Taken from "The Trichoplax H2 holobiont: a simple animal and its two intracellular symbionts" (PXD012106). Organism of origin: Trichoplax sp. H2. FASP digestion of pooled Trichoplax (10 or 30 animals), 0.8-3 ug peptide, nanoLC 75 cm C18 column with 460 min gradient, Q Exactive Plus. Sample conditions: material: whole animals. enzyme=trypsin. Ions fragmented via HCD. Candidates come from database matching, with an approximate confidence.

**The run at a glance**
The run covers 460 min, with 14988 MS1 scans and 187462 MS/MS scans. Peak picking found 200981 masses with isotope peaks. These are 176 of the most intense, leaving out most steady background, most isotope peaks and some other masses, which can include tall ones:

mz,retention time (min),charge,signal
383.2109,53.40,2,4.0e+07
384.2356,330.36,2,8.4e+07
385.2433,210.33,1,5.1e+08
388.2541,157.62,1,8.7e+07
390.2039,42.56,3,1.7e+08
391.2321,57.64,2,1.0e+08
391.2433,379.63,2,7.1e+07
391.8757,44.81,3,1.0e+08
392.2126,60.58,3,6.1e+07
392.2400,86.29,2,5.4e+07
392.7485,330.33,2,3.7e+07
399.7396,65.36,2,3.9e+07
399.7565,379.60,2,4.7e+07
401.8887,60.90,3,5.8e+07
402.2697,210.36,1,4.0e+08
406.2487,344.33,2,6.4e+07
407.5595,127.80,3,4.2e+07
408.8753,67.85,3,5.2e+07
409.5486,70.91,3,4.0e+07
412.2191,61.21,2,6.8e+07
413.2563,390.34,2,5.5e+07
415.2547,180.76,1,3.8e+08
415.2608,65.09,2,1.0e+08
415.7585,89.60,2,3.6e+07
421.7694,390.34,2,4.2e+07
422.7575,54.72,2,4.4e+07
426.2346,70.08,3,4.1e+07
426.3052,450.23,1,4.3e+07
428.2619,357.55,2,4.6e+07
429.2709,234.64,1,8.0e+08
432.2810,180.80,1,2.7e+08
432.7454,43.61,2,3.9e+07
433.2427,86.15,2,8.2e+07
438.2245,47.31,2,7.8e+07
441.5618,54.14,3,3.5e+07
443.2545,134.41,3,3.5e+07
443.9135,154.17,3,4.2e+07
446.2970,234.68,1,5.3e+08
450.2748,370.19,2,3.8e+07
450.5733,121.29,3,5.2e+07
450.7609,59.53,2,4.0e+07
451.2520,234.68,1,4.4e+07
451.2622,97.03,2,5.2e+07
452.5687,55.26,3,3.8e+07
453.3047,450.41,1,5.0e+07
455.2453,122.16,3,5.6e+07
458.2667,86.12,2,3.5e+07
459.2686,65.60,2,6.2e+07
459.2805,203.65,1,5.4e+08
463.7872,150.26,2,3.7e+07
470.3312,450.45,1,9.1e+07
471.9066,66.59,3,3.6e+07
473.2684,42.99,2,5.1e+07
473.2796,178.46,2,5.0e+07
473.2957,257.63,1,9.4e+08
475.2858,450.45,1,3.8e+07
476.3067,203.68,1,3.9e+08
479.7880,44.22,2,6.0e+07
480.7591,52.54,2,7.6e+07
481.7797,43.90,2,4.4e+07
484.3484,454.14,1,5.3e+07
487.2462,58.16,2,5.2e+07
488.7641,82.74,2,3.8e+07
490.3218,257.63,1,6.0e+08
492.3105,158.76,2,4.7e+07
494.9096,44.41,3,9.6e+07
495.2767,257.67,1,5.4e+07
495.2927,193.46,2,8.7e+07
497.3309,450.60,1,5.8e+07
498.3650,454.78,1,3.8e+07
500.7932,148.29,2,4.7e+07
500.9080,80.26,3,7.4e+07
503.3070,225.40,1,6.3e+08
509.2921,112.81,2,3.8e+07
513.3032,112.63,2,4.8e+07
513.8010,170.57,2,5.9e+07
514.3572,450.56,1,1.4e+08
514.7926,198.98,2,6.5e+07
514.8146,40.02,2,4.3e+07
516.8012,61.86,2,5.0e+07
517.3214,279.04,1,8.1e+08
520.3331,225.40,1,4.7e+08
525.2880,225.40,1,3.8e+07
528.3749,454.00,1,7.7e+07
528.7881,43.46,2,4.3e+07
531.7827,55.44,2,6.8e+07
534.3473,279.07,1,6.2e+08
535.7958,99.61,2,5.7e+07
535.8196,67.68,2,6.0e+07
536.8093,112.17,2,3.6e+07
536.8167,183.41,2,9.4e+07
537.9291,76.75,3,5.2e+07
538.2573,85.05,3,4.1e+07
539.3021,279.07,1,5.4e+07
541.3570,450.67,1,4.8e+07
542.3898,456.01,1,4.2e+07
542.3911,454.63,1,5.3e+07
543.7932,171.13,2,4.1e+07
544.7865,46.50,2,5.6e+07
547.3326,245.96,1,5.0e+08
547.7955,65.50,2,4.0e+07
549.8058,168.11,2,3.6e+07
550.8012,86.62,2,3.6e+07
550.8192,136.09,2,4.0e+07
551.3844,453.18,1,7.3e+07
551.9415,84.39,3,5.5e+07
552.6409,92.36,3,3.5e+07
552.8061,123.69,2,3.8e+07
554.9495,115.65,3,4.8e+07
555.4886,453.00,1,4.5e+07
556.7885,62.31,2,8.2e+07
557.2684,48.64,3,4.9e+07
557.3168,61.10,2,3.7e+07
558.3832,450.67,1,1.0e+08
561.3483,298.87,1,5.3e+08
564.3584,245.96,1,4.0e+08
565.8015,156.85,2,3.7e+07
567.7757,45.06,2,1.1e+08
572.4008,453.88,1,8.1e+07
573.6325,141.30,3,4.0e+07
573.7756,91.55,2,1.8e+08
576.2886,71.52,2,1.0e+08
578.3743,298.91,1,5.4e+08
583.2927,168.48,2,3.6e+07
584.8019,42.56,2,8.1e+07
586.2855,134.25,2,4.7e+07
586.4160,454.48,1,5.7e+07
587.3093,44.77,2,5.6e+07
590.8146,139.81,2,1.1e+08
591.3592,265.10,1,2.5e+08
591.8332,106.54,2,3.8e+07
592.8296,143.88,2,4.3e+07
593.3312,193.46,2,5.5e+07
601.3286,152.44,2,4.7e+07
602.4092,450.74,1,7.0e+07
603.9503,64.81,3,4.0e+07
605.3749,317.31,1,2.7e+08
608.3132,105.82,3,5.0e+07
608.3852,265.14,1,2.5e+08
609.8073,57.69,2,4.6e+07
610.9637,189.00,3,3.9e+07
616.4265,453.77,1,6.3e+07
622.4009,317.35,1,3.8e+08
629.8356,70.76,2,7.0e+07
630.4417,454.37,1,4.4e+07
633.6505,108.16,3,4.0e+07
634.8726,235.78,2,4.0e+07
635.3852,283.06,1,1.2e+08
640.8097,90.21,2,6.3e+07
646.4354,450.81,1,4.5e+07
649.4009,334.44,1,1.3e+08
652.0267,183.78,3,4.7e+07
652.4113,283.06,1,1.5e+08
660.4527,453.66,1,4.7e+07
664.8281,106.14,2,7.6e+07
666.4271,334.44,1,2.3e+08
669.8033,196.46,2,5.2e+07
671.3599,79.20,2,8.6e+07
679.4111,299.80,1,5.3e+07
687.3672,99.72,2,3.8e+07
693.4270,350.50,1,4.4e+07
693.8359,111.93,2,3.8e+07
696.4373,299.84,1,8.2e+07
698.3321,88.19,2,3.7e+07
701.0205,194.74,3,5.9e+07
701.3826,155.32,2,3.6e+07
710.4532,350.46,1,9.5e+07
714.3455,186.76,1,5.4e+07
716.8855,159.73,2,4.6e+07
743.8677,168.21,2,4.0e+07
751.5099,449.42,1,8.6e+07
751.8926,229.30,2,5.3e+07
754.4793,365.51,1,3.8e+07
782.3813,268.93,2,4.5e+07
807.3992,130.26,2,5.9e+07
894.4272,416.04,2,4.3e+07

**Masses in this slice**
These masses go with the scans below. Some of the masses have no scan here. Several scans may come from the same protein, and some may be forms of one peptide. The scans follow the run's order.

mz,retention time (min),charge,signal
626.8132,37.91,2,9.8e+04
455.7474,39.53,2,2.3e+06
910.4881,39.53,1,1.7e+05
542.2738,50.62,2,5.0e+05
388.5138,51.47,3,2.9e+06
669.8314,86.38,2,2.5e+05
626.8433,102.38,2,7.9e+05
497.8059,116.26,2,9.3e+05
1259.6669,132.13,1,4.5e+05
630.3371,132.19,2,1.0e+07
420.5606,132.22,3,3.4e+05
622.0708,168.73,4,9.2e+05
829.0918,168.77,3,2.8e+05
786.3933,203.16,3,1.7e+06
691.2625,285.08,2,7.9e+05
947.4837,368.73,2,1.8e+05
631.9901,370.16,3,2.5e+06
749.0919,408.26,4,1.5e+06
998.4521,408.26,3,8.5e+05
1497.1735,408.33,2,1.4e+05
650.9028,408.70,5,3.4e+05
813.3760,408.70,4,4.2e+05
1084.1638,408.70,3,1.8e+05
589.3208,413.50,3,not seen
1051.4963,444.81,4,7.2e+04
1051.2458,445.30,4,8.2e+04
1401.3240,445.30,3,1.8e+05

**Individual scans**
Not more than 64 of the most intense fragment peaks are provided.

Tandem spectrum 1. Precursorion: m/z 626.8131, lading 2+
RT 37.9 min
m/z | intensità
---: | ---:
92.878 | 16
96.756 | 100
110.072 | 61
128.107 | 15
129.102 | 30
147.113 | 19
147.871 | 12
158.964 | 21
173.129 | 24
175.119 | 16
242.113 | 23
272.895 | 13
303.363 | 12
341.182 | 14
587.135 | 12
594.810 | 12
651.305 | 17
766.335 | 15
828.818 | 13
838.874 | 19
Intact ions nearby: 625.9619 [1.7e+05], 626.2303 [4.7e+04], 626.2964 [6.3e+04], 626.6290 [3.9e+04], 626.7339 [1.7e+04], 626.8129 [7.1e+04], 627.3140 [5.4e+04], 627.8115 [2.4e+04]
Candidate sequences: no peptide assigned

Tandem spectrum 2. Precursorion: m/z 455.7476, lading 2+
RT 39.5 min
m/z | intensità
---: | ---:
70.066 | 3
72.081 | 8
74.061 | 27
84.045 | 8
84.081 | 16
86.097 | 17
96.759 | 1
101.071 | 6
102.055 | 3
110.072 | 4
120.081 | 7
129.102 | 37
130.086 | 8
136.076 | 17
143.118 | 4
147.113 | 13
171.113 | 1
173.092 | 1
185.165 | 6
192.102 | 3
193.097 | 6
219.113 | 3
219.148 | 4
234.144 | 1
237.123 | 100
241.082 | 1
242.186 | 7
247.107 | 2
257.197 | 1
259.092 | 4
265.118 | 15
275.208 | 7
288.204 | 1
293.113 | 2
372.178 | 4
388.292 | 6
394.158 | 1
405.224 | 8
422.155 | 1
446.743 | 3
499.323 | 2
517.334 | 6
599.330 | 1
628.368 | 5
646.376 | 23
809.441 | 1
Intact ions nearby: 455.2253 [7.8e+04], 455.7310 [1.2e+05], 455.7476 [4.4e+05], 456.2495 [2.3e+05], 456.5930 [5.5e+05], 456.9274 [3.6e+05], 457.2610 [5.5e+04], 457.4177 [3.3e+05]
Candidate sequences:
- TYEELKK [almost certain]
Peak labels: 237.123: a2, 129.102: y1-H2O, 74.061: a1, 646.376: y5, 136.076: immonium Y, 86.097: immonium L/I, 84.081: immonium K-NH3, 265.118: b2, 147.113: y1, 130.086: y1-NH3, 405.224: y6++, 84.045: immonium E-H2O, 242.186: int. LK, 275.208: y2, 517.334: y4, 388.292: y3, 628.368: y5-H2O, 372.178: int. EEL, 259.092: int. EE, 446.743: p-H2O++, 102.055: immonium E, 293.113: int. YE, 247.107: b2-H2O, 499.323: y4-H2O, 257.197: y2-H2O, 394.158: b3, 422.155: int. YEE, 241.082: int. EE-H2O, 809.441: y6

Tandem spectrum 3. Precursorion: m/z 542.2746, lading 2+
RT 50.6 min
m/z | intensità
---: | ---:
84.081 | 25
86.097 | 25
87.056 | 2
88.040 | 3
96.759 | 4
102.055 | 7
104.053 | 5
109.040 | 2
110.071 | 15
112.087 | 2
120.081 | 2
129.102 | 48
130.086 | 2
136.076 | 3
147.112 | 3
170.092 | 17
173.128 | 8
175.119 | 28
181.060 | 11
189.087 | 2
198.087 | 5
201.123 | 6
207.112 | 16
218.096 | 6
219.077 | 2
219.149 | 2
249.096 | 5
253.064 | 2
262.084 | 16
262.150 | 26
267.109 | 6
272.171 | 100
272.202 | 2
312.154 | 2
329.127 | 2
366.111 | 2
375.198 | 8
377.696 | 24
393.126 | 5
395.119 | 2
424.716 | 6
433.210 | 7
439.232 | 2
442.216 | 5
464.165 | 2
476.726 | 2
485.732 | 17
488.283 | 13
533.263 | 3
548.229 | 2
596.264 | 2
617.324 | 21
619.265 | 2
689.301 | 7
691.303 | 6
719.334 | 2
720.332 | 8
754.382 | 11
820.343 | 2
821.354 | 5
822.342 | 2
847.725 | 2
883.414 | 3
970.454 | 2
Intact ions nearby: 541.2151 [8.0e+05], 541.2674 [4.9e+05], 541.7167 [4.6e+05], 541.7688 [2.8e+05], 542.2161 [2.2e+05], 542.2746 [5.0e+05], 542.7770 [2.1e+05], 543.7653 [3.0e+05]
Candidate sequences:
- LSEHELAER [almost certain]
Peak labels: 175.119: y1, 86.097: immonium L/I, 377.696: y6++, 617.324: y5, 485.732: y8++, 110.071: immonium H, 488.283: y4, 754.382: y6, 173.128: a2, 375.198: y3, 102.055: immonium E, 433.210: y7-H2O++, 201.123: b2, 442.216: y7++, 533.263: p-H2O++, 596.264: b5, 476.726: y8-H2O++, 112.087: immonium R-NH3, 970.454: y8, 312.154: b3-H2O
Probably mixed in: NM(+15.99)MAAC(+57.02)DPR (2+), giving 262.084: b2, 272.171: y2, 393.126: b3, 464.165: b4, 689.301: y6, 820.343: y7

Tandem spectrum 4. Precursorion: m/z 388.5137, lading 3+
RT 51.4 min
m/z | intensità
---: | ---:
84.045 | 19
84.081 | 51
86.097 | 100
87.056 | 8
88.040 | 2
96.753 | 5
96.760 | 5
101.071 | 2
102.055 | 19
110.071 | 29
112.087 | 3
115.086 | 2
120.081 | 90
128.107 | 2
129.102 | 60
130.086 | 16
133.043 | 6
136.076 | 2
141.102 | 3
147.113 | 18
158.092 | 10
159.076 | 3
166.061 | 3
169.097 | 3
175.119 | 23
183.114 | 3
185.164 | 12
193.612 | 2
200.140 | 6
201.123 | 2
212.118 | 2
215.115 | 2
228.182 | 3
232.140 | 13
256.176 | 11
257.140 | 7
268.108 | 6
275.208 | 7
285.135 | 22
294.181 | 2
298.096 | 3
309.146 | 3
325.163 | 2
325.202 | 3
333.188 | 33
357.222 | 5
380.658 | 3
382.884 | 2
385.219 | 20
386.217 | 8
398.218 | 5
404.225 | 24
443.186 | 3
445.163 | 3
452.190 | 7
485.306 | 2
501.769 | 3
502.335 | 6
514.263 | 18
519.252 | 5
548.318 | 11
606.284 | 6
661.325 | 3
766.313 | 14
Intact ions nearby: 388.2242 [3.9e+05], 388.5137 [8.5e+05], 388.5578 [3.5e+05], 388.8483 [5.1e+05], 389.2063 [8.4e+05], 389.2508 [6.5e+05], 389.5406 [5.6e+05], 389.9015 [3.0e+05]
Candidate sequences:
- LFHC(+57.02)SN(+0.98)ATGR [almost certain]
Peak labels: 86.097: immonium L/I, 120.081: immonium F, 333.188: y3, 110.071: immonium H, 404.225: y4, 175.119: y1, 285.135: int. FH, 766.313: y7, 232.140: y2, 158.092: y1-NH3, 386.217: y4-H2O, 452.190: y8++, 257.140: int. FH-CO, 606.284: y6, 133.043: immonium C(cam), 519.252: y5, 398.218: b3, 159.076: int. TG, 112.087: immonium R-NH3, 380.658: b6++, 443.186: y8-H2O++, 298.096: int. HC(+57.02), 445.163: int. FHC(+57.02), 193.612: y4-H2O++, 215.115: y2-NH3

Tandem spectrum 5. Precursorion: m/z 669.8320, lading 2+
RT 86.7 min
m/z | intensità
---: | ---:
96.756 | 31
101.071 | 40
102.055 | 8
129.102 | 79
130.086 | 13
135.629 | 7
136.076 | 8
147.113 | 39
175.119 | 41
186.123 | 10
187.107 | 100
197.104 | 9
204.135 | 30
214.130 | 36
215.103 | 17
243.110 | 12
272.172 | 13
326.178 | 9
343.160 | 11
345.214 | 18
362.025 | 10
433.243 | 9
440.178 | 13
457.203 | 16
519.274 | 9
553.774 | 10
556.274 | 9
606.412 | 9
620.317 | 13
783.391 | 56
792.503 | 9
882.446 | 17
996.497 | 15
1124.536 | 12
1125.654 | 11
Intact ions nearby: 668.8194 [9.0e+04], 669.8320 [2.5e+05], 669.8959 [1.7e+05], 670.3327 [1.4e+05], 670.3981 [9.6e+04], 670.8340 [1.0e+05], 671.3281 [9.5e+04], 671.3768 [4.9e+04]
Candidate sequences:
- DVQNVYTSSPTK [almost certain]
Peak labels: 187.107: a2, 129.102: y1-H2O, 783.391: y7, 101.071: immonium Q, 147.113: y1, 345.214: y3, 882.446: y8, 215.103: b2, 457.203: b4, 996.497: y9, 130.086: y1-NH3, 620.317: y6, 440.178: b4-NH3, 1124.536: y10, 243.110: int. QN, 343.160: b3, 553.774: y10-H2O++, 519.274: y5, 556.274: b5, 136.076: immonium Y

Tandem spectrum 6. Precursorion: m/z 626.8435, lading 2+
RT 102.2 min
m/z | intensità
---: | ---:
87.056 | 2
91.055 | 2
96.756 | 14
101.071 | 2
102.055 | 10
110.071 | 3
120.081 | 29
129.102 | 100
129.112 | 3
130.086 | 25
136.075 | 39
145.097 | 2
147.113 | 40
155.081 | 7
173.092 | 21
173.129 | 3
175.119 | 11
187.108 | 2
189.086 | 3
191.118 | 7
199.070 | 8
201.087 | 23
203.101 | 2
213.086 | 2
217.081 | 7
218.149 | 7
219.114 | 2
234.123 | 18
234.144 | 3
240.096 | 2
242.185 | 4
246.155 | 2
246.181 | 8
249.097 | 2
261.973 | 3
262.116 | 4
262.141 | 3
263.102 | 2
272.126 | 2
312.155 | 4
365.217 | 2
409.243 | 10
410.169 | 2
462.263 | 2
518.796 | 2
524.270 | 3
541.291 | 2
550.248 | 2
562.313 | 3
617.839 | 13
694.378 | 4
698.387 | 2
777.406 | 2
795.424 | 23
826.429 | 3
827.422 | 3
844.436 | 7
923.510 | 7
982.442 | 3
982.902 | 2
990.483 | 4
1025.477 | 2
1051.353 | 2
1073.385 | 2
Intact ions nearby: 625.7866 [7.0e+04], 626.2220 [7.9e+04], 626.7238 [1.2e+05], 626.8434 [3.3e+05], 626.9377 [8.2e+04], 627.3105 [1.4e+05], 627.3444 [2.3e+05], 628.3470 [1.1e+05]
Candidate sequences:
- ESLKTAVDYVK [almost certain]
Peak labels: 129.102: y1-H2O, 147.113: y1, 136.075: immonium Y, 130.086: y1-NH3, 795.424: y7, 173.092: int. TA, 617.839: p-H2O++, 102.055: a1, 409.243: y3, 246.181: y2, 199.070: b2-H2O, 155.081: int. TA-H2O, 923.510: y8, 217.081: b2, 844.436: b8, 312.155: b3-H2O, 242.185: int. LK, 694.378: y6, 990.483: b9-NH3, 524.270: y4, 562.313: y10++, 189.086: a2, 827.422: b8-NH3, 826.429: b8-H2O, 462.263: y8++, 777.406: y7-H2O, 518.796: y9++, 541.291: b5-H2O, 145.097: int. TA-CO

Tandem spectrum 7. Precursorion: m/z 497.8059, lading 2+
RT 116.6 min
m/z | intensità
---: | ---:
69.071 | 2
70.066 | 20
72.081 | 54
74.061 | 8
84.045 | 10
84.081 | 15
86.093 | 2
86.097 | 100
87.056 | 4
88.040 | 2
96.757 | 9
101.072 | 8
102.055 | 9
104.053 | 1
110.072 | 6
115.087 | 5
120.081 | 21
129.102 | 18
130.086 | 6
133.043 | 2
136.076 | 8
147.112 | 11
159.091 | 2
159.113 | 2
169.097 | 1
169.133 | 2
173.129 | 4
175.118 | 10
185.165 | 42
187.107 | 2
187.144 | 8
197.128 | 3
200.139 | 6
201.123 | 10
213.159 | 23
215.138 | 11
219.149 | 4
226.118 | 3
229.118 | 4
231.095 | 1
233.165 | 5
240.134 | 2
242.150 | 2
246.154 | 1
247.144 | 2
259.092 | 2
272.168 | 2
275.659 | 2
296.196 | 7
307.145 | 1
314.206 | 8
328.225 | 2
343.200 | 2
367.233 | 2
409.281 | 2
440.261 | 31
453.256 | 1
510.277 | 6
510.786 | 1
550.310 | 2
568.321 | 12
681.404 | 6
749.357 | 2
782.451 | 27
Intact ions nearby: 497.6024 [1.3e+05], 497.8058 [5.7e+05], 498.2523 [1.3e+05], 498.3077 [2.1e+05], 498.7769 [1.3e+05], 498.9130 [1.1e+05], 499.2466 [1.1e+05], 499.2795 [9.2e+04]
Candidate sequences:
- IVTLQPPAR [almost certain]
Peak labels: 86.097: immonium L/I, 72.081: immonium V, 185.165: a2, 440.261: y4, 782.451: y7, 213.159: b2, 70.066: immonium P, 568.321: y5, 215.138: int. TL, 201.123: int. VT, 175.118: y1, 84.045: immonium Q-NH3, 74.061: immonium T, 187.144: int. TL-CO, 101.072: immonium Q, 314.206: b3, 296.196: b3-H2O, 681.404: y6, 173.129: int. VT-CO, 197.128: int. TL-H2O, 226.118: int. QP, 242.150: int. LQ, 409.281: b4-H2O, 169.097: int. PA, 246.154: y2

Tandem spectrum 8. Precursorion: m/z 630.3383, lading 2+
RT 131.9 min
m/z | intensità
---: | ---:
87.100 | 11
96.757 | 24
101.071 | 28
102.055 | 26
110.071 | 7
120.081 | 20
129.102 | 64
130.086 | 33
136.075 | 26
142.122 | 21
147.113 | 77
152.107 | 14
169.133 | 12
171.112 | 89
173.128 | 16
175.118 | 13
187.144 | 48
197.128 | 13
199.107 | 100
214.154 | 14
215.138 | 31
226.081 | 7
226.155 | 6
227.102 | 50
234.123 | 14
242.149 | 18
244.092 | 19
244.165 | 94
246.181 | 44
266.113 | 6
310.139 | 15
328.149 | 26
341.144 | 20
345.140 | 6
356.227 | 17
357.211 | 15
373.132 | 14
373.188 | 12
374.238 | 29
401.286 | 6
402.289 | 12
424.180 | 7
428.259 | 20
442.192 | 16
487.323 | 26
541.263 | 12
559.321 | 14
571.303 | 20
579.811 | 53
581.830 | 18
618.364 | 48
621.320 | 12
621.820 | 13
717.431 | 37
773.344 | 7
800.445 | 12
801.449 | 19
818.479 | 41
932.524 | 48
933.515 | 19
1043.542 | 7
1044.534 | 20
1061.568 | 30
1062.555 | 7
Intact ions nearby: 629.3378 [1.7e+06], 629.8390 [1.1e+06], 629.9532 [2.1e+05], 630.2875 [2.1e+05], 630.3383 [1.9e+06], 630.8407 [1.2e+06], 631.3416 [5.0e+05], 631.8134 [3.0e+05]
Candidate sequences:
- TPENTVMLQVK [almost certain]
Peak labels: 199.107: b2, 171.112: a2, 147.113: y1, 129.102: y1-H2O, 579.811: y10++, 227.102: int. PE, 618.364: y5, 932.524: y8, 246.181: y2, 818.479: y7, 717.431: y6, 130.086: y1-NH3, 1061.568: y9, 374.238: y3, 101.071: immonium Q, 487.323: y4, 328.149: b3, 102.055: immonium E, 571.303: y10-NH3++, 341.144: int. PEN, 1044.534: y9-NH3, 801.449: y7-NH3, 244.092: int. EN, 242.149: int. LQ, 356.227: y3-H2O, 442.192: b4, 310.139: b3-H2O, 357.211: y3-NH3, 214.154: int. LQ-CO, 621.820: p-NH3++, 373.188: int. MLQ, 541.263: int. PENTV, 226.081: int. EN-H2O, 424.180: b4-H2O, 773.344: b7, 345.140: int. ENT

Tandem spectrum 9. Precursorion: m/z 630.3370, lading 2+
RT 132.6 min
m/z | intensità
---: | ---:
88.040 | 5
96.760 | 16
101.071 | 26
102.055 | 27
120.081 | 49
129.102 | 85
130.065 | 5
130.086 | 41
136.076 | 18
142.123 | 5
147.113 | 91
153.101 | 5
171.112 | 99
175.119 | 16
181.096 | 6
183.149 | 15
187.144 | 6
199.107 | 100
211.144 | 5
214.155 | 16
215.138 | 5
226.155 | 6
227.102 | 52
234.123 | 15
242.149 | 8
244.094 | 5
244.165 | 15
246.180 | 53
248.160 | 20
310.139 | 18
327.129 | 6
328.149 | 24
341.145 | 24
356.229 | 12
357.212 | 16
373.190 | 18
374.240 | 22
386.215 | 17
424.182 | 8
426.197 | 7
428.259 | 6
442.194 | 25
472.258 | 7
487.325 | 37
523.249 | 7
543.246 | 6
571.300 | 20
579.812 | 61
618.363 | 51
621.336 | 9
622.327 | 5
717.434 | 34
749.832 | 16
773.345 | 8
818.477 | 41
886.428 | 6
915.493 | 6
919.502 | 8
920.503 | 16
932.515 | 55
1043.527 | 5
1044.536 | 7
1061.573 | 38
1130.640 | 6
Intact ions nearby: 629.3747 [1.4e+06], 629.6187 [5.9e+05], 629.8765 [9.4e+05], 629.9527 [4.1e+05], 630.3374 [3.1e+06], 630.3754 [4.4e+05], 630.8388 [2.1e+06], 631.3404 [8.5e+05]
The same precursor as scan 8. Recurring here: that scan's y3, y4, y5, y6, y7, y8, y9 and y10++.
Candidate sequences:
- TPENTVMLQVK [almost certain]
Peak labels: 199.107: b2, 171.112: a2, 147.113: y1, 129.102: y1-H2O, 579.812: y10++, 932.515: y8, 246.180: y2, 227.102: int. PE, 618.363: y5, 130.086: y1-NH3, 818.477: y7, 1061.573: y9, 487.325: y4, 717.434: y6, 102.055: immonium E, 101.071: immonium Q, 442.194: b4, 341.145: int. PEN, 328.149: b3, 374.240: y3, 571.300: y10-NH3++, 373.190: int. MLQ, 310.139: b3-H2O, 357.212: y3-NH3, 214.155: int. LQ-CO, 356.229: y3-H2O, 621.336: p-H2O++, 773.345: b7, 242.149: int. LQ, 424.182: b4-H2O, 472.258: int. VMLQ, 1044.536: y9-NH3, 181.096: b2-H2O, 543.246: b5, 915.493: y8-NH3, 886.428: b8, 244.094: int. EN

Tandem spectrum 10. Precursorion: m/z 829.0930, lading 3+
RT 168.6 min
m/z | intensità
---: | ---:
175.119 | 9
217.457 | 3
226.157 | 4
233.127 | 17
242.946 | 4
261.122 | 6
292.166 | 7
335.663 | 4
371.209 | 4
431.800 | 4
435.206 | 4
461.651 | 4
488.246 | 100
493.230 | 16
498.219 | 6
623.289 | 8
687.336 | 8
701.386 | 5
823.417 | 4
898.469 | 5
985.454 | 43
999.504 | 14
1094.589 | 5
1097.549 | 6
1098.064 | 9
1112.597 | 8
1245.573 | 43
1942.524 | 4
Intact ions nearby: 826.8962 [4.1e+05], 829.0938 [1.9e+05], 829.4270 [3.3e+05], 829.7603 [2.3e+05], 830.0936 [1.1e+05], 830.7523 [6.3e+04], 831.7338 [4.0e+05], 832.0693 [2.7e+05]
Candidate sequences:
- KYTYTQLTIKPYPEGVDPSER [highly likely]
Peak labels: 488.246: y4, 985.454: y9, 1245.573: y11, 233.127: int. PY-CO, 493.230: y9++, 999.504: b8, 175.119: y1, 1112.597: b9, 687.336: y12++, 623.289: y11++, 292.166: b2, 1097.549: y19++, 261.122: int. PY, 498.219: int. PEGVD, 898.469: b7, 1094.589: b9-H2O, 823.417: p-NH3+++

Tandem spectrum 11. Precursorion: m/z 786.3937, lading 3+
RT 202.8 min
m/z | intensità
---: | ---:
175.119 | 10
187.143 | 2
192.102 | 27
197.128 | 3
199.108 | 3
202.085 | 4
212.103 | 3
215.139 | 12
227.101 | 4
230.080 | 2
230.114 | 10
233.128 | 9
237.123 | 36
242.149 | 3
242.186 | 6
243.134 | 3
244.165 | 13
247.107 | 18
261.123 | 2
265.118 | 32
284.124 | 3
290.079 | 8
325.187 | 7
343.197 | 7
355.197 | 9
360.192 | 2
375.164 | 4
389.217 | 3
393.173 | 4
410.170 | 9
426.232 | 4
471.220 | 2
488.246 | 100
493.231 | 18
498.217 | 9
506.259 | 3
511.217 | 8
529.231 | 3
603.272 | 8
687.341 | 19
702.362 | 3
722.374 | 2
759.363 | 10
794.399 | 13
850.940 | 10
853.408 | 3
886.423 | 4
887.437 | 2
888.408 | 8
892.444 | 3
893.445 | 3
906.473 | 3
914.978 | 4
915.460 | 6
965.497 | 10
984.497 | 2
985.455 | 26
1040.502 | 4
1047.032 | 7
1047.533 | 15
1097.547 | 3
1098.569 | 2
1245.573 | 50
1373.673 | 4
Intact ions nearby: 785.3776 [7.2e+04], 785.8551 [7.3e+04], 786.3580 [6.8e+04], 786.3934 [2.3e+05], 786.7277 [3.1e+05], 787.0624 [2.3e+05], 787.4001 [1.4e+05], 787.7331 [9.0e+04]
Against scan 10, this peptide measures about 128.10 Da lighter. Shared peaks include scan 10's y1, y4, y9, y9++, y11, y12++ and y19++. Moved by the same mass: scan 10's b9 to 984.497 (b8 here).
Candidate sequences:
- YTYTQLTIKPYPEGVDPSER [almost certain]
Peak labels: 488.246: y4, 1245.573: y11, 237.123: a2, 265.118: b2, 985.455: y9, 687.341: y12++, 493.231: y9++, 247.107: b2-H2O, 1047.533: y18++ 13C, 794.399: y14++, 215.139: int. LT, 759.363: y7, 175.119: y1, 965.497: y17++, 850.940: y15++, 230.114: int. TQ, 498.217: int. PEGVD, 410.170: b3-H2O, 233.128: int. PY-CO, 888.408: y8, 511.217: b4-H2O, 603.272: y5, 1047.032: y18++, 343.197: int. TQL, 325.187: int. TQL-H2O, 242.186: int. IK, 375.164: int. YTQ-H2O, 393.173: int. YTQ, 914.978: y16++, 1373.673: y12, 227.101: int. PE, 197.128: int. LT-H2O, 906.473: y16-NH3++, 529.231: b4, 212.103: int. TQ-H2O, 1097.547: y19++, 199.108: int. PE-CO, 389.217: int. KPY, 853.408: b7-H2O, 506.259: int. YTQL, 242.149: int. QL, 284.124: int. PEG, 984.497: b8, 187.143: int. LT-CO, 261.123: int. PY, 471.220: y4-NH3

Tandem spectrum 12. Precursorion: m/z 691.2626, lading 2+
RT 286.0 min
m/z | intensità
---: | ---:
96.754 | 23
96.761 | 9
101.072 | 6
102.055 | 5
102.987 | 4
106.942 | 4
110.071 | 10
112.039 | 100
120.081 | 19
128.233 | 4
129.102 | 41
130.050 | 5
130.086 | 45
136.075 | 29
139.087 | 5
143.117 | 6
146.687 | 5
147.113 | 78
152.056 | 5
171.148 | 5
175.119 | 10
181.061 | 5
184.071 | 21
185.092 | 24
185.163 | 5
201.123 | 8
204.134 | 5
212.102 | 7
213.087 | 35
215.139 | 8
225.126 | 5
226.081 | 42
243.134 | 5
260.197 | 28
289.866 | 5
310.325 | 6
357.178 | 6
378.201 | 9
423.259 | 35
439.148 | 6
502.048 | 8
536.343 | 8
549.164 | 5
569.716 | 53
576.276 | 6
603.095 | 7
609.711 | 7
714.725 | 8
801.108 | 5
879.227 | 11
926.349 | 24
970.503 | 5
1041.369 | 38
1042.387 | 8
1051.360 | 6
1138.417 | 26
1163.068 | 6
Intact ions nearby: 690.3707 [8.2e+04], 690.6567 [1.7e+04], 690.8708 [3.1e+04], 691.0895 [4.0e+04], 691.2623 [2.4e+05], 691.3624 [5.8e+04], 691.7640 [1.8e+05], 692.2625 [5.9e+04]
Candidate sequences: unassigned

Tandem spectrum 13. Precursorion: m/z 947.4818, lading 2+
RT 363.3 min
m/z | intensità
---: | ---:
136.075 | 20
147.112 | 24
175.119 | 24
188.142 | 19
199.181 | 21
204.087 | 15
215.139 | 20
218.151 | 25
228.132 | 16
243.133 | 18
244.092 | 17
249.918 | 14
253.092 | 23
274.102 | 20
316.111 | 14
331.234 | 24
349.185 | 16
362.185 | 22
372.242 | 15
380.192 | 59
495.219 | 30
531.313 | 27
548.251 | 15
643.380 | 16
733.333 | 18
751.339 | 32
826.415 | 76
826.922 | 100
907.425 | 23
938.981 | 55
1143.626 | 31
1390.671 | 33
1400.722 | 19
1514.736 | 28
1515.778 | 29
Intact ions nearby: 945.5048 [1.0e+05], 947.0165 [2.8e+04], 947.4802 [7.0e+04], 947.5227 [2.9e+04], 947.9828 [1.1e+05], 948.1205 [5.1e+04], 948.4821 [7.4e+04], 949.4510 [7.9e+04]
Candidate sequences:
- ELHDANAGVELVDEALAK [almost certain]
Peak labels: 826.922: y16++ 13C, 826.415: y16++, 380.192: b3, 751.339: b7, 1143.626: y11, 495.219: b4, 531.313: y5, 218.151: y2, 331.234: y3, 147.112: y1, 253.092: int. HD, 907.425: b9, 362.185: b3-H2O, 215.139: a2, 733.333: b7-H2O, 243.133: b2, 228.132: int. AGV, 548.251: b5-H2O, 316.111: int. DEA

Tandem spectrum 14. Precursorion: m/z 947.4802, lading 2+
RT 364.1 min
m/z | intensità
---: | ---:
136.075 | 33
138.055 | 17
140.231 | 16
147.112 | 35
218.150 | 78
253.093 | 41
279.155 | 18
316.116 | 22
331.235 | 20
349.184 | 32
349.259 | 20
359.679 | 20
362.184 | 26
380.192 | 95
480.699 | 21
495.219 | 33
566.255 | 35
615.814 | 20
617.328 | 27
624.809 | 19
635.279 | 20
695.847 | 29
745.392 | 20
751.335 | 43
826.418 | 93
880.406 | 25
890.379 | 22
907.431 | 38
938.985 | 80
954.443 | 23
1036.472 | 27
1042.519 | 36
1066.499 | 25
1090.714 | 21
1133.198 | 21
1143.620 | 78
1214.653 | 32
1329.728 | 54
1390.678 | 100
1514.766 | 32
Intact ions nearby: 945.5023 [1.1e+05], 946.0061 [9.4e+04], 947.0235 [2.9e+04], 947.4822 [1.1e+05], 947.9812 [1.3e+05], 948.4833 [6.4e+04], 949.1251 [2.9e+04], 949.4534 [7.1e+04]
Same precursor as scan 13. Recurring here: scan 13's b4, b7, b9, y1, y2, y3, y11 and y16++.
Candidate sequences:
- ELHDANAGVELVDEALAK [almost certain]
Peak labels: 380.192: b3, 826.418: y16++, 1143.620: y11, 218.150: y2, 751.335: b7, 253.093: int. HD, 907.431: b9, 147.112: y1, 566.255: b5, 495.219: b4, 1214.653: y12, 1514.766: y15, 1036.472: b10, 362.184: b3-H2O, 316.116: int. DEA, 331.235: y3, 615.814: b12-H2O++, 624.809: b12++

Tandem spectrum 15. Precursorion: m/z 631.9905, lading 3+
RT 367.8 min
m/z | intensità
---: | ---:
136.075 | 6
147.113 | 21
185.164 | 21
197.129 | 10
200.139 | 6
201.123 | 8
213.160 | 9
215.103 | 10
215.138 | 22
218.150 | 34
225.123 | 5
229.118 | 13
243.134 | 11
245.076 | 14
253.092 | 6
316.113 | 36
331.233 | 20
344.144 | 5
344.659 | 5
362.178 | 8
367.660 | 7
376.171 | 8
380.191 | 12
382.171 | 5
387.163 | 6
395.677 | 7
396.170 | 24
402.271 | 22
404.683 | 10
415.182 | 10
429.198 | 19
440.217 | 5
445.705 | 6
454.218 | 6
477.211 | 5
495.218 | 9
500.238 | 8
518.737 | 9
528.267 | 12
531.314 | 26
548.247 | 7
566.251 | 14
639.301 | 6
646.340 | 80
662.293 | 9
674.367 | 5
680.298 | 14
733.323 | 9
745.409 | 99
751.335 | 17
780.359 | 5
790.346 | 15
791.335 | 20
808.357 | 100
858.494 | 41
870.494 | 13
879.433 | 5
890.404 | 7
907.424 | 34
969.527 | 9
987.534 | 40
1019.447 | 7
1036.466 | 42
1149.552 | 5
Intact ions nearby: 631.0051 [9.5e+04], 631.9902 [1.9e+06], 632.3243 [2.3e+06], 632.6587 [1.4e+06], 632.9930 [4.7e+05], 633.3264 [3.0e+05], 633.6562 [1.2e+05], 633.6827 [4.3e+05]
The same neutral mass as scan 13, in a different charge state, but 5 min later. Recurring here: that scan's b3, b4, b7, b9, y1, y2, y3 and y5.
Candidate sequences:
- ELHDANAGVELVDEALAK [almost certain]
Peak labels: 808.357: b8, 745.409: y7, 646.340: y6, 1036.466: b10, 858.494: y8, 987.534: y9, 316.113: int. DEA, 907.424: b9, 218.150: y2, 531.314: y5, 396.170: b8-NH3++, 215.138: a2, 402.271: y4, 185.164: int. LV-CO, 147.113: y1, 331.233: y3, 791.335: b8-NH3, 429.198: int. DEAL, 751.335: b7, 790.346: b8-H2O, 680.298: b6, 245.076: int. DE, 566.251: b5, 229.118: int. VE, 380.191: b3, 243.134: b2, 404.683: b8++, 415.182: int. VDEA, 215.103: int. VD, 213.160: int. LV, 662.293: b6-H2O, 495.218: b4, 733.323: b7-H2O, 969.527: y9-H2O, 518.737: b10++, 376.171: b7++, 201.123: y2-NH3, 362.178: b3-H2O, 1019.447: b10-NH3, 367.660: b7-NH3++, 548.247: b5-H2O, 395.677: b8-H2O++, 890.404: b9-NH3, 445.705: b9-NH3++, 253.092: int. HD, 200.139: y2-H2O, 454.218: b9++, 344.144: int. VDE, 879.433: a9, 1149.552: b11, 477.211: b4-H2O, 225.123: b2-H2O, 780.359: a8

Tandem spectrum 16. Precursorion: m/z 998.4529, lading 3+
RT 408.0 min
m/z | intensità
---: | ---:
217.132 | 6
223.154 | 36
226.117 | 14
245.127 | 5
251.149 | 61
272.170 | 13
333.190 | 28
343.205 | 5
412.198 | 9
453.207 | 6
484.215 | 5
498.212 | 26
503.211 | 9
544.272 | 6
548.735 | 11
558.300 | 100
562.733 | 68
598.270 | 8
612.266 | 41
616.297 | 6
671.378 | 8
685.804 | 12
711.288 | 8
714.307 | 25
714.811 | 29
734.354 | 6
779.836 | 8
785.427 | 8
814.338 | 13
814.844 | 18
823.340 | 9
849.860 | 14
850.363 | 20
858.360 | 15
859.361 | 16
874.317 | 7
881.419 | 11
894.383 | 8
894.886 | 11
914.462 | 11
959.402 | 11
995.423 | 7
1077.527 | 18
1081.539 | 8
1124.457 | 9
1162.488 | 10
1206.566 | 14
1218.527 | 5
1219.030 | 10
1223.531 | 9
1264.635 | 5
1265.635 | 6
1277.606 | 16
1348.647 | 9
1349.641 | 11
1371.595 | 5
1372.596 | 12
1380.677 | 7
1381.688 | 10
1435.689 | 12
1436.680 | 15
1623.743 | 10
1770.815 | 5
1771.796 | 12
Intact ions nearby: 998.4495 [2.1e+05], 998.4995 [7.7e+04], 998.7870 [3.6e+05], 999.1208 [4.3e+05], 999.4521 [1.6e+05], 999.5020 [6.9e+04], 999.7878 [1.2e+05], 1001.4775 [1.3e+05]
Candidate sequences:
- HLSDEEFHEVFGMSAAEYENLPQWK [almost certain]
Peak labels: 558.300: y4, 562.733: b9++, 251.149: b2, 612.266: b10++, 223.154: a2, 714.811: b12++ 13C, 333.190: y2, 498.212: b8++, 714.307: b12++, 850.363: b15-H2O++ 13C, 1077.527: y8, 814.844: b14-H2O++ 13C, 859.361: b7 13C, 1277.606: y10, 858.360: b7, 849.860: b15-H2O++, 226.117: int. PQ, 1206.566: y9, 814.338: b14-H2O++, 685.804: b11++, 1435.689: y12, 894.886: b16++ 13C, 1349.641: y11 13C, 914.462: y7, 1623.743: y14, 1219.030: b21++ 13C, 1223.531: b10, 1124.457: b9, 412.198: int. PQW, 1348.647: y11, 823.340: b14++, 711.288: b6, 785.427: y6, 779.836: b13++, 671.378: y5, 894.383: b16++, 995.423: b8, 453.207: b4, 1218.527: b21++, 1770.815: y15

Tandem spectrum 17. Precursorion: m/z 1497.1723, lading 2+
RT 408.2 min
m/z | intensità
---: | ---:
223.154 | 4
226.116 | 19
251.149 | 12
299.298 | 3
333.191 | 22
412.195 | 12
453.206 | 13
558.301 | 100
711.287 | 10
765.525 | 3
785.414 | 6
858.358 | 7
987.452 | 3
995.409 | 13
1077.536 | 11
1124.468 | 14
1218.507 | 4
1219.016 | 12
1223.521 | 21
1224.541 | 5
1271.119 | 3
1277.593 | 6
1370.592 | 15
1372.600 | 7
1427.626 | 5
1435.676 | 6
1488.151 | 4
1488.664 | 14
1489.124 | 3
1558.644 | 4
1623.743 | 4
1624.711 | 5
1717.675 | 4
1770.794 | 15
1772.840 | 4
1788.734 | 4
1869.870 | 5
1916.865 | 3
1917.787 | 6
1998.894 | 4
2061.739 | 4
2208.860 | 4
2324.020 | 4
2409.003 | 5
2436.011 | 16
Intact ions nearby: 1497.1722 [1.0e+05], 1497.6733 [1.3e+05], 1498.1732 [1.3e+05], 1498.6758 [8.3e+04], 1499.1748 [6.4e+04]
Same neutral mass as scan 16, at another charge and at about the same time. The peaks in common include that scan's y2, y4, y6, y8, y10, y12, y14 and y15.
Candidate sequences:
- HLSDEEFHEVFGMSAAEYENLPQWK [almost certain]
Peak labels: 558.301: y4, 333.191: y2, 1223.521: b10, 226.116: int. PQ, 2436.011: b21, 1770.794: y15, 1370.592: b11, 1124.468: b9, 1488.664: p-NH3++, 995.409: b8, 453.206: b4, 412.195: int. PQW, 251.149: b2, 1077.536: y8, 711.287: b6, 858.358: b7, 1277.593: y10, 1435.676: y12, 785.414: y6, 1427.626: b12, 1869.870: y16, 1558.644: b13, 1998.894: y17, 1623.743: y14, 1488.151: p-H2O++, 223.154: a2, 2208.860: b19, 1218.507: b21++

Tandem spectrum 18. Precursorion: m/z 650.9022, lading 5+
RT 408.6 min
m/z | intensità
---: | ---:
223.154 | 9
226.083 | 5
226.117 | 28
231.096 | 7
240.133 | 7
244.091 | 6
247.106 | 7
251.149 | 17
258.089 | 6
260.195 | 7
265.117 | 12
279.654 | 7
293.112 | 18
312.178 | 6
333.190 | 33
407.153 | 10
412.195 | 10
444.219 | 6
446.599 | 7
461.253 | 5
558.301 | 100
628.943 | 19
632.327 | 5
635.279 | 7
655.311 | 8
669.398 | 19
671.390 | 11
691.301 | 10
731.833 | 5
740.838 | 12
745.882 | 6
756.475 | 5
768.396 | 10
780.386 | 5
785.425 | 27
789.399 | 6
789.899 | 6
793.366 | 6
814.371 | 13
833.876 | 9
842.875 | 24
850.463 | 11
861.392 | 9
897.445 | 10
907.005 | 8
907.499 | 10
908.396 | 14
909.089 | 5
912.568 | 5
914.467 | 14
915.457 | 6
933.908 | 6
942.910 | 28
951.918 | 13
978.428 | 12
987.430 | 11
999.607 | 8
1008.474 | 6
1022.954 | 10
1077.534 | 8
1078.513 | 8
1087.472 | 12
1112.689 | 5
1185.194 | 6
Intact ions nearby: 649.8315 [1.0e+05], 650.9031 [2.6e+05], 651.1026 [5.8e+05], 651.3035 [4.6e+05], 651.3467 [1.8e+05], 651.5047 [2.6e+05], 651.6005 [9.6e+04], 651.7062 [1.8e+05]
Compared with scan 16, the neutral mass is about 257.14 Da heavier. Shared peaks include scan 16's y2, y4, y5, y6, y7 and y8. Moved by the same mass, divided by the ion's charge: that scan's b9++ to 691.301 (b11++ here), b10++ to 740.838 (b12++ here), b11++ to 814.371 (b13++ here), b12++ to 842.875 (b14++ here), b13++ to 908.396 (b15++ here).
Candidate sequences:
- EKHLSDEEFHEVFGMSAAEYENLPQWK [almost certain]
Peak labels: 558.301: y4, 333.190: y2, 226.117: int. PQ, 942.910: b16-H2O++, 785.425: y6, 842.875: b14++, 293.112: int. EY, 251.149: int. HL, 914.467: y7, 908.396: b15++, 951.918: b16++, 814.371: b13++, 978.428: b17-H2O++, 1087.472: b19++, 265.117: int. EY-CO, 740.838: b12++, 671.390: y5, 987.430: b17++, 1022.954: b18++, 768.396: y6-NH3, 691.301: b11++, 407.153: int. YEN, 412.195: int. PQW, 897.445: y7-NH3, 833.876: b14-H2O++, 223.154: int. HL-CO, 1077.534: y8, 279.654: y4++, 240.133: b2-H2O, 444.219: y3-NH3, 244.091: int. EN, 226.083: int. EN-H2O, 731.833: b12-H2O++, 461.253: y3

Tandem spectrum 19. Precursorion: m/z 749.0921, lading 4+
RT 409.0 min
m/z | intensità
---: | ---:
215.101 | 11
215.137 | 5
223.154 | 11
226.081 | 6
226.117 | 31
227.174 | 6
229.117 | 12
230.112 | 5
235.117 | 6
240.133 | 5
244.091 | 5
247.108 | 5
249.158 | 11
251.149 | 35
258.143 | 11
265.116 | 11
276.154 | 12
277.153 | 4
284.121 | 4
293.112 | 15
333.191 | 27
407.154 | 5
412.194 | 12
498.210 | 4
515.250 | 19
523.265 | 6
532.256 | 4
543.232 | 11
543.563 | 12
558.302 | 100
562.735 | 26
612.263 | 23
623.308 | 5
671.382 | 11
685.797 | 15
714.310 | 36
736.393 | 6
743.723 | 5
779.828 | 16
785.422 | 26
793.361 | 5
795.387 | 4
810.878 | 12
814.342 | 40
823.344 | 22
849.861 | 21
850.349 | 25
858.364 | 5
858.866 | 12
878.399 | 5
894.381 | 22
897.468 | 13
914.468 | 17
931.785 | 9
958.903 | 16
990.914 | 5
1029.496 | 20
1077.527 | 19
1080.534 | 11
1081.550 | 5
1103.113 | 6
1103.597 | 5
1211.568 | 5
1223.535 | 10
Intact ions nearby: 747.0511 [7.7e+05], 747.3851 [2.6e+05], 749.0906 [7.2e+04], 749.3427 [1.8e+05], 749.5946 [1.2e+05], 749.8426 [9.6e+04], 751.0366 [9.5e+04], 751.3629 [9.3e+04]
Same neutral mass as scan 16, in a different charge state. The peaks in common include scan 16's b14++, b16++, y2, y4, y5, y6, y7 and y8.
Candidate sequences:
- HLSDEEFHEVFGMSAAEYENLPQWK [almost certain]
Peak labels: 558.302: y4, 814.342: b14-H2O++, 714.310: b12++, 251.149: b2, 226.117: int. PQ, 333.191: y2, 785.422: y6, 562.735: b9++, 612.263: b10++, 894.381: b16++, 823.344: b14++, 849.861: b15-H2O++, 1077.527: y8, 914.468: y7, 779.828: b13++, 958.903: b17++, 685.797: b11++, 293.112: int. EY, 858.866: b15++, 229.117: int. EV, 412.194: int. PQW, 223.154: a2, 671.382: y5, 265.116: int. EY-CO, 1223.535: b10, 226.081: int. EN-H2O, 244.091: int. EN, 858.364: b7, 230.112: int. SAA, 407.154: int. YEN, 498.210: b8++

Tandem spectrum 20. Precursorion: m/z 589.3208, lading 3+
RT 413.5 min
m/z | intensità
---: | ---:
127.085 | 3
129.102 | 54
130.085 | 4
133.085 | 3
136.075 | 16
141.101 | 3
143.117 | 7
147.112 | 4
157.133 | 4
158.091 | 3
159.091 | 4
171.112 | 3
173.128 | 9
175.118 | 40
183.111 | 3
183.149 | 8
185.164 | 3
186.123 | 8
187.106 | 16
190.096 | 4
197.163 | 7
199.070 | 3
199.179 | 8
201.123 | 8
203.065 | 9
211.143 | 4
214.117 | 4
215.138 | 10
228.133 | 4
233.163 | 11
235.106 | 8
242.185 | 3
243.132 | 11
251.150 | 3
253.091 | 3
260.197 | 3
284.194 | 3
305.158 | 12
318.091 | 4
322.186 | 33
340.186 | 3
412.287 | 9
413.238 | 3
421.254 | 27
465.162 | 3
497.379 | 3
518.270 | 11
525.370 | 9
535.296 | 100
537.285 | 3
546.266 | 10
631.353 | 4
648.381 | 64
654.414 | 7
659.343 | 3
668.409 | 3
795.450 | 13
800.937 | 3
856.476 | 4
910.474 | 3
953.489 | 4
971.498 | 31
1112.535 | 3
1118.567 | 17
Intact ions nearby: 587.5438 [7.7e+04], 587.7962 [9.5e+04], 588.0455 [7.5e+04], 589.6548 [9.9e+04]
Candidate sequences:
- KIGLLESDDFLNVFR [almost certain]
Peak labels: 535.296: y4, 648.381: y5, 175.118: y1, 322.186: y2, 971.498: b9, 421.254: y3, 1118.567: b10, 795.450: y6, 305.158: y2-NH3, 518.270: y4-NH3, 243.132: int. LE, 215.138: int. LE-CO, 412.287: b4, 203.065: int. SD, 525.370: b5, 186.123: int. NV-CO, 654.414: b6, 143.117: int. IG-CO, 228.133: int. LN, 856.476: b8, 631.353: y5-NH3, 214.117: int. NV, 953.489: b9-H2O, 318.091: int. SDD, 910.474: y7, 242.185: b2, 497.379: a5, 465.162: int. SDDF, 284.194: int. IGL, 413.238: int. GLLE, 141.101: b3-H2O++, 1112.535: y9, 158.091: y1-NH3, 171.112: int. IG

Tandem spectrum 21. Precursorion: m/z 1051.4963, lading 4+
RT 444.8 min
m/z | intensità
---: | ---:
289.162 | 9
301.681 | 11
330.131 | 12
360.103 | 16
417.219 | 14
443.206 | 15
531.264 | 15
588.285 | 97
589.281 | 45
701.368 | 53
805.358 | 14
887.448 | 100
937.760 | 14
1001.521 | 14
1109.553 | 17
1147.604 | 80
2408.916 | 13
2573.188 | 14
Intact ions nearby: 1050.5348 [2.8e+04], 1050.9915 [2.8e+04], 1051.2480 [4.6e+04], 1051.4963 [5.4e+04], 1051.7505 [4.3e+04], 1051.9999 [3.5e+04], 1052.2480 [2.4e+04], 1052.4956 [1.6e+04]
Candidate sequences:
- AEEITNFDQEDLIEDDVMILDTYN(+0.98)QVFIWIGNGANR picked at isotope +1 [less likely]
- AEEITNFDQEDLIEDDVMILDTYNQVFIWIGNGANR picked at isotope +2 [less likely]
- AEEITN(+0.98)FDQEDLIEDDVMILDTYNQVFIWIGNGANR picked at isotope +1 [less likely]
- AEEITNFDQEDLIEDDVMILDTYNQ(+0.98)VFIWIGNGANR picked at isotope +1 [less likely]
The extra dalton could be deamidation or an isotope peak.
Peak labels (top candidate): 887.448: y8, 588.285: y6, 1147.604: y10, 701.368: y7, 360.103: int. EDD, 531.264: y5, 443.206: b4, 417.219: y4, 330.131: b3, 289.162: y2

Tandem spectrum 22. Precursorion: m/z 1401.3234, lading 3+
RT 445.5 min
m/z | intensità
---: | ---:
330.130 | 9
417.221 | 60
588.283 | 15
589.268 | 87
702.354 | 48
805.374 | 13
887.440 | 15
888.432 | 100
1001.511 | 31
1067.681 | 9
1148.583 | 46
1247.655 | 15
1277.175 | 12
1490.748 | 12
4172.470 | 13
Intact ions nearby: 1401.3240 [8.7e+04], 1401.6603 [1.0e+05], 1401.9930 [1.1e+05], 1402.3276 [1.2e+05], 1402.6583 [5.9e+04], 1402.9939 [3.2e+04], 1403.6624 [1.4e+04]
Candidate sequences:
- AEEITNFDQEDLIEDDVMILDTYNQVFIWIGN(+0.98)GANR [highly likely]
Peak labels: 888.432: y8, 589.268: y6, 417.221: y4, 702.354: y7, 1148.583: y10, 1001.511: y9, 1247.655: y11, 805.374: b7, 330.130: b3

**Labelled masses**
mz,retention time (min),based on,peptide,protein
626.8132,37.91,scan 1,not assigned,-
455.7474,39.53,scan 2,TYEELKK,HP domain-containing protein (B3RRZ6)
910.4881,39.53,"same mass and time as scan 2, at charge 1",TYEELKK,HP domain-containing protein (B3RRZ6)
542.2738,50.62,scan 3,LSEHELAER,Uncharacterized protein (B3S891)
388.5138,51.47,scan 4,LFHC(+57.02)SN(+0.98)ATGR,HP domain-containing protein (B3RRZ6)
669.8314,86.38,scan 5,DVQNVYTSSPTK,Plus3 domain-containing protein (B3SAD9)
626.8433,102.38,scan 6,ESLKTAVDYVK,HP domain-containing protein (B3RRZ6)
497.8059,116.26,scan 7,IVTLQPPAR,Uncharacterized protein (B3S891)
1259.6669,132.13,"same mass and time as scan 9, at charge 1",TPENTVMLQVK,HP domain-containing protein (B3RRZ6)
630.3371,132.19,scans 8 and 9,TPENTVMLQVK,HP domain-containing protein (B3RRZ6)
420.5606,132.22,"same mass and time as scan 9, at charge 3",TPENTVMLQVK,HP domain-containing protein (B3RRZ6)
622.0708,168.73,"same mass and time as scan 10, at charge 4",KYTYTQLTIKPYPEGVDPSER,HP domain-containing protein (B3RRZ6)
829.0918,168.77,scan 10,KYTYTQLTIKPYPEGVDPSER,HP domain-containing protein (B3RRZ6)
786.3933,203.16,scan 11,YTYTQLTIKPYPEGVDPSER,HP domain-containing protein (B3RRZ6)
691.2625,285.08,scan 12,not assigned,-
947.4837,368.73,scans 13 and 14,ELHDANAGVELVDEALAK,HP domain-containing protein (B3RRZ6)
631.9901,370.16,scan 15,ELHDANAGVELVDEALAK,HP domain-containing protein (B3RRZ6)
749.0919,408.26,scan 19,HLSDEEFHEVFGMSAAEYENLPQWK,HP domain-containing protein (B3RRZ6)
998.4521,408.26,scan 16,HLSDEEFHEVFGMSAAEYENLPQWK,HP domain-containing protein (B3RRZ6)
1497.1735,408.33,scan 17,HLSDEEFHEVFGMSAAEYENLPQWK,HP domain-containing protein (B3RRZ6)
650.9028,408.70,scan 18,EKHLSDEEFHEVFGMSAAEYENLPQWK,HP domain-containing protein (B3RRZ6)
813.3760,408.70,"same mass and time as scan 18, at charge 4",EKHLSDEEFHEVFGMSAAEYENLPQWK,HP domain-containing protein (B3RRZ6)
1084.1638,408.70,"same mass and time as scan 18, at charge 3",EKHLSDEEFHEVFGMSAAEYENLPQWK,HP domain-containing protein (B3RRZ6)
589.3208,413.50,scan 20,KIGLLESDDFLNVFR,Uncharacterized protein (B3S891)
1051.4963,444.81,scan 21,AEEITNFDQEDLIEDDVMILDTYN(+0.98)QVFIWIGNGANR picked at isotope +1 (uncertain),HP domain-containing protein (B3RRZ6)
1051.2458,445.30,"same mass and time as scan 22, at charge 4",AEEITNFDQEDLIEDDVMILDTYNQVFIWIGN(+0.98)GANR,HP domain-containing protein (B3RRZ6)
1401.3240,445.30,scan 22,AEEITNFDQEDLIEDDVMILDTYNQVFIWIGN(+0.98)GANR,HP domain-containing protein (B3RRZ6)

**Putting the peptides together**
- Scans 2, 4, 6, 8, 9, 10, 11, 13, 14, 15, 16, 17, 18, 19, 21 and 22: 10 peptides of HP domain-containing protein (TRIADDRAFT_54421, B3RRZ6, Trichoplax adhaerens). These scans cover residues 644-653, 656-691, 696-706, 713-723, 748-772 and 776-823 of its 834 residues.
- Scans 3, 7 and 20: 3 peptides of Uncharacterized protein (TRIADDRAFT_60452, B3S891, Trichoplax adhaerens). These scans cover residues 301-309, 507-515 and 600-614 of its 750 residues.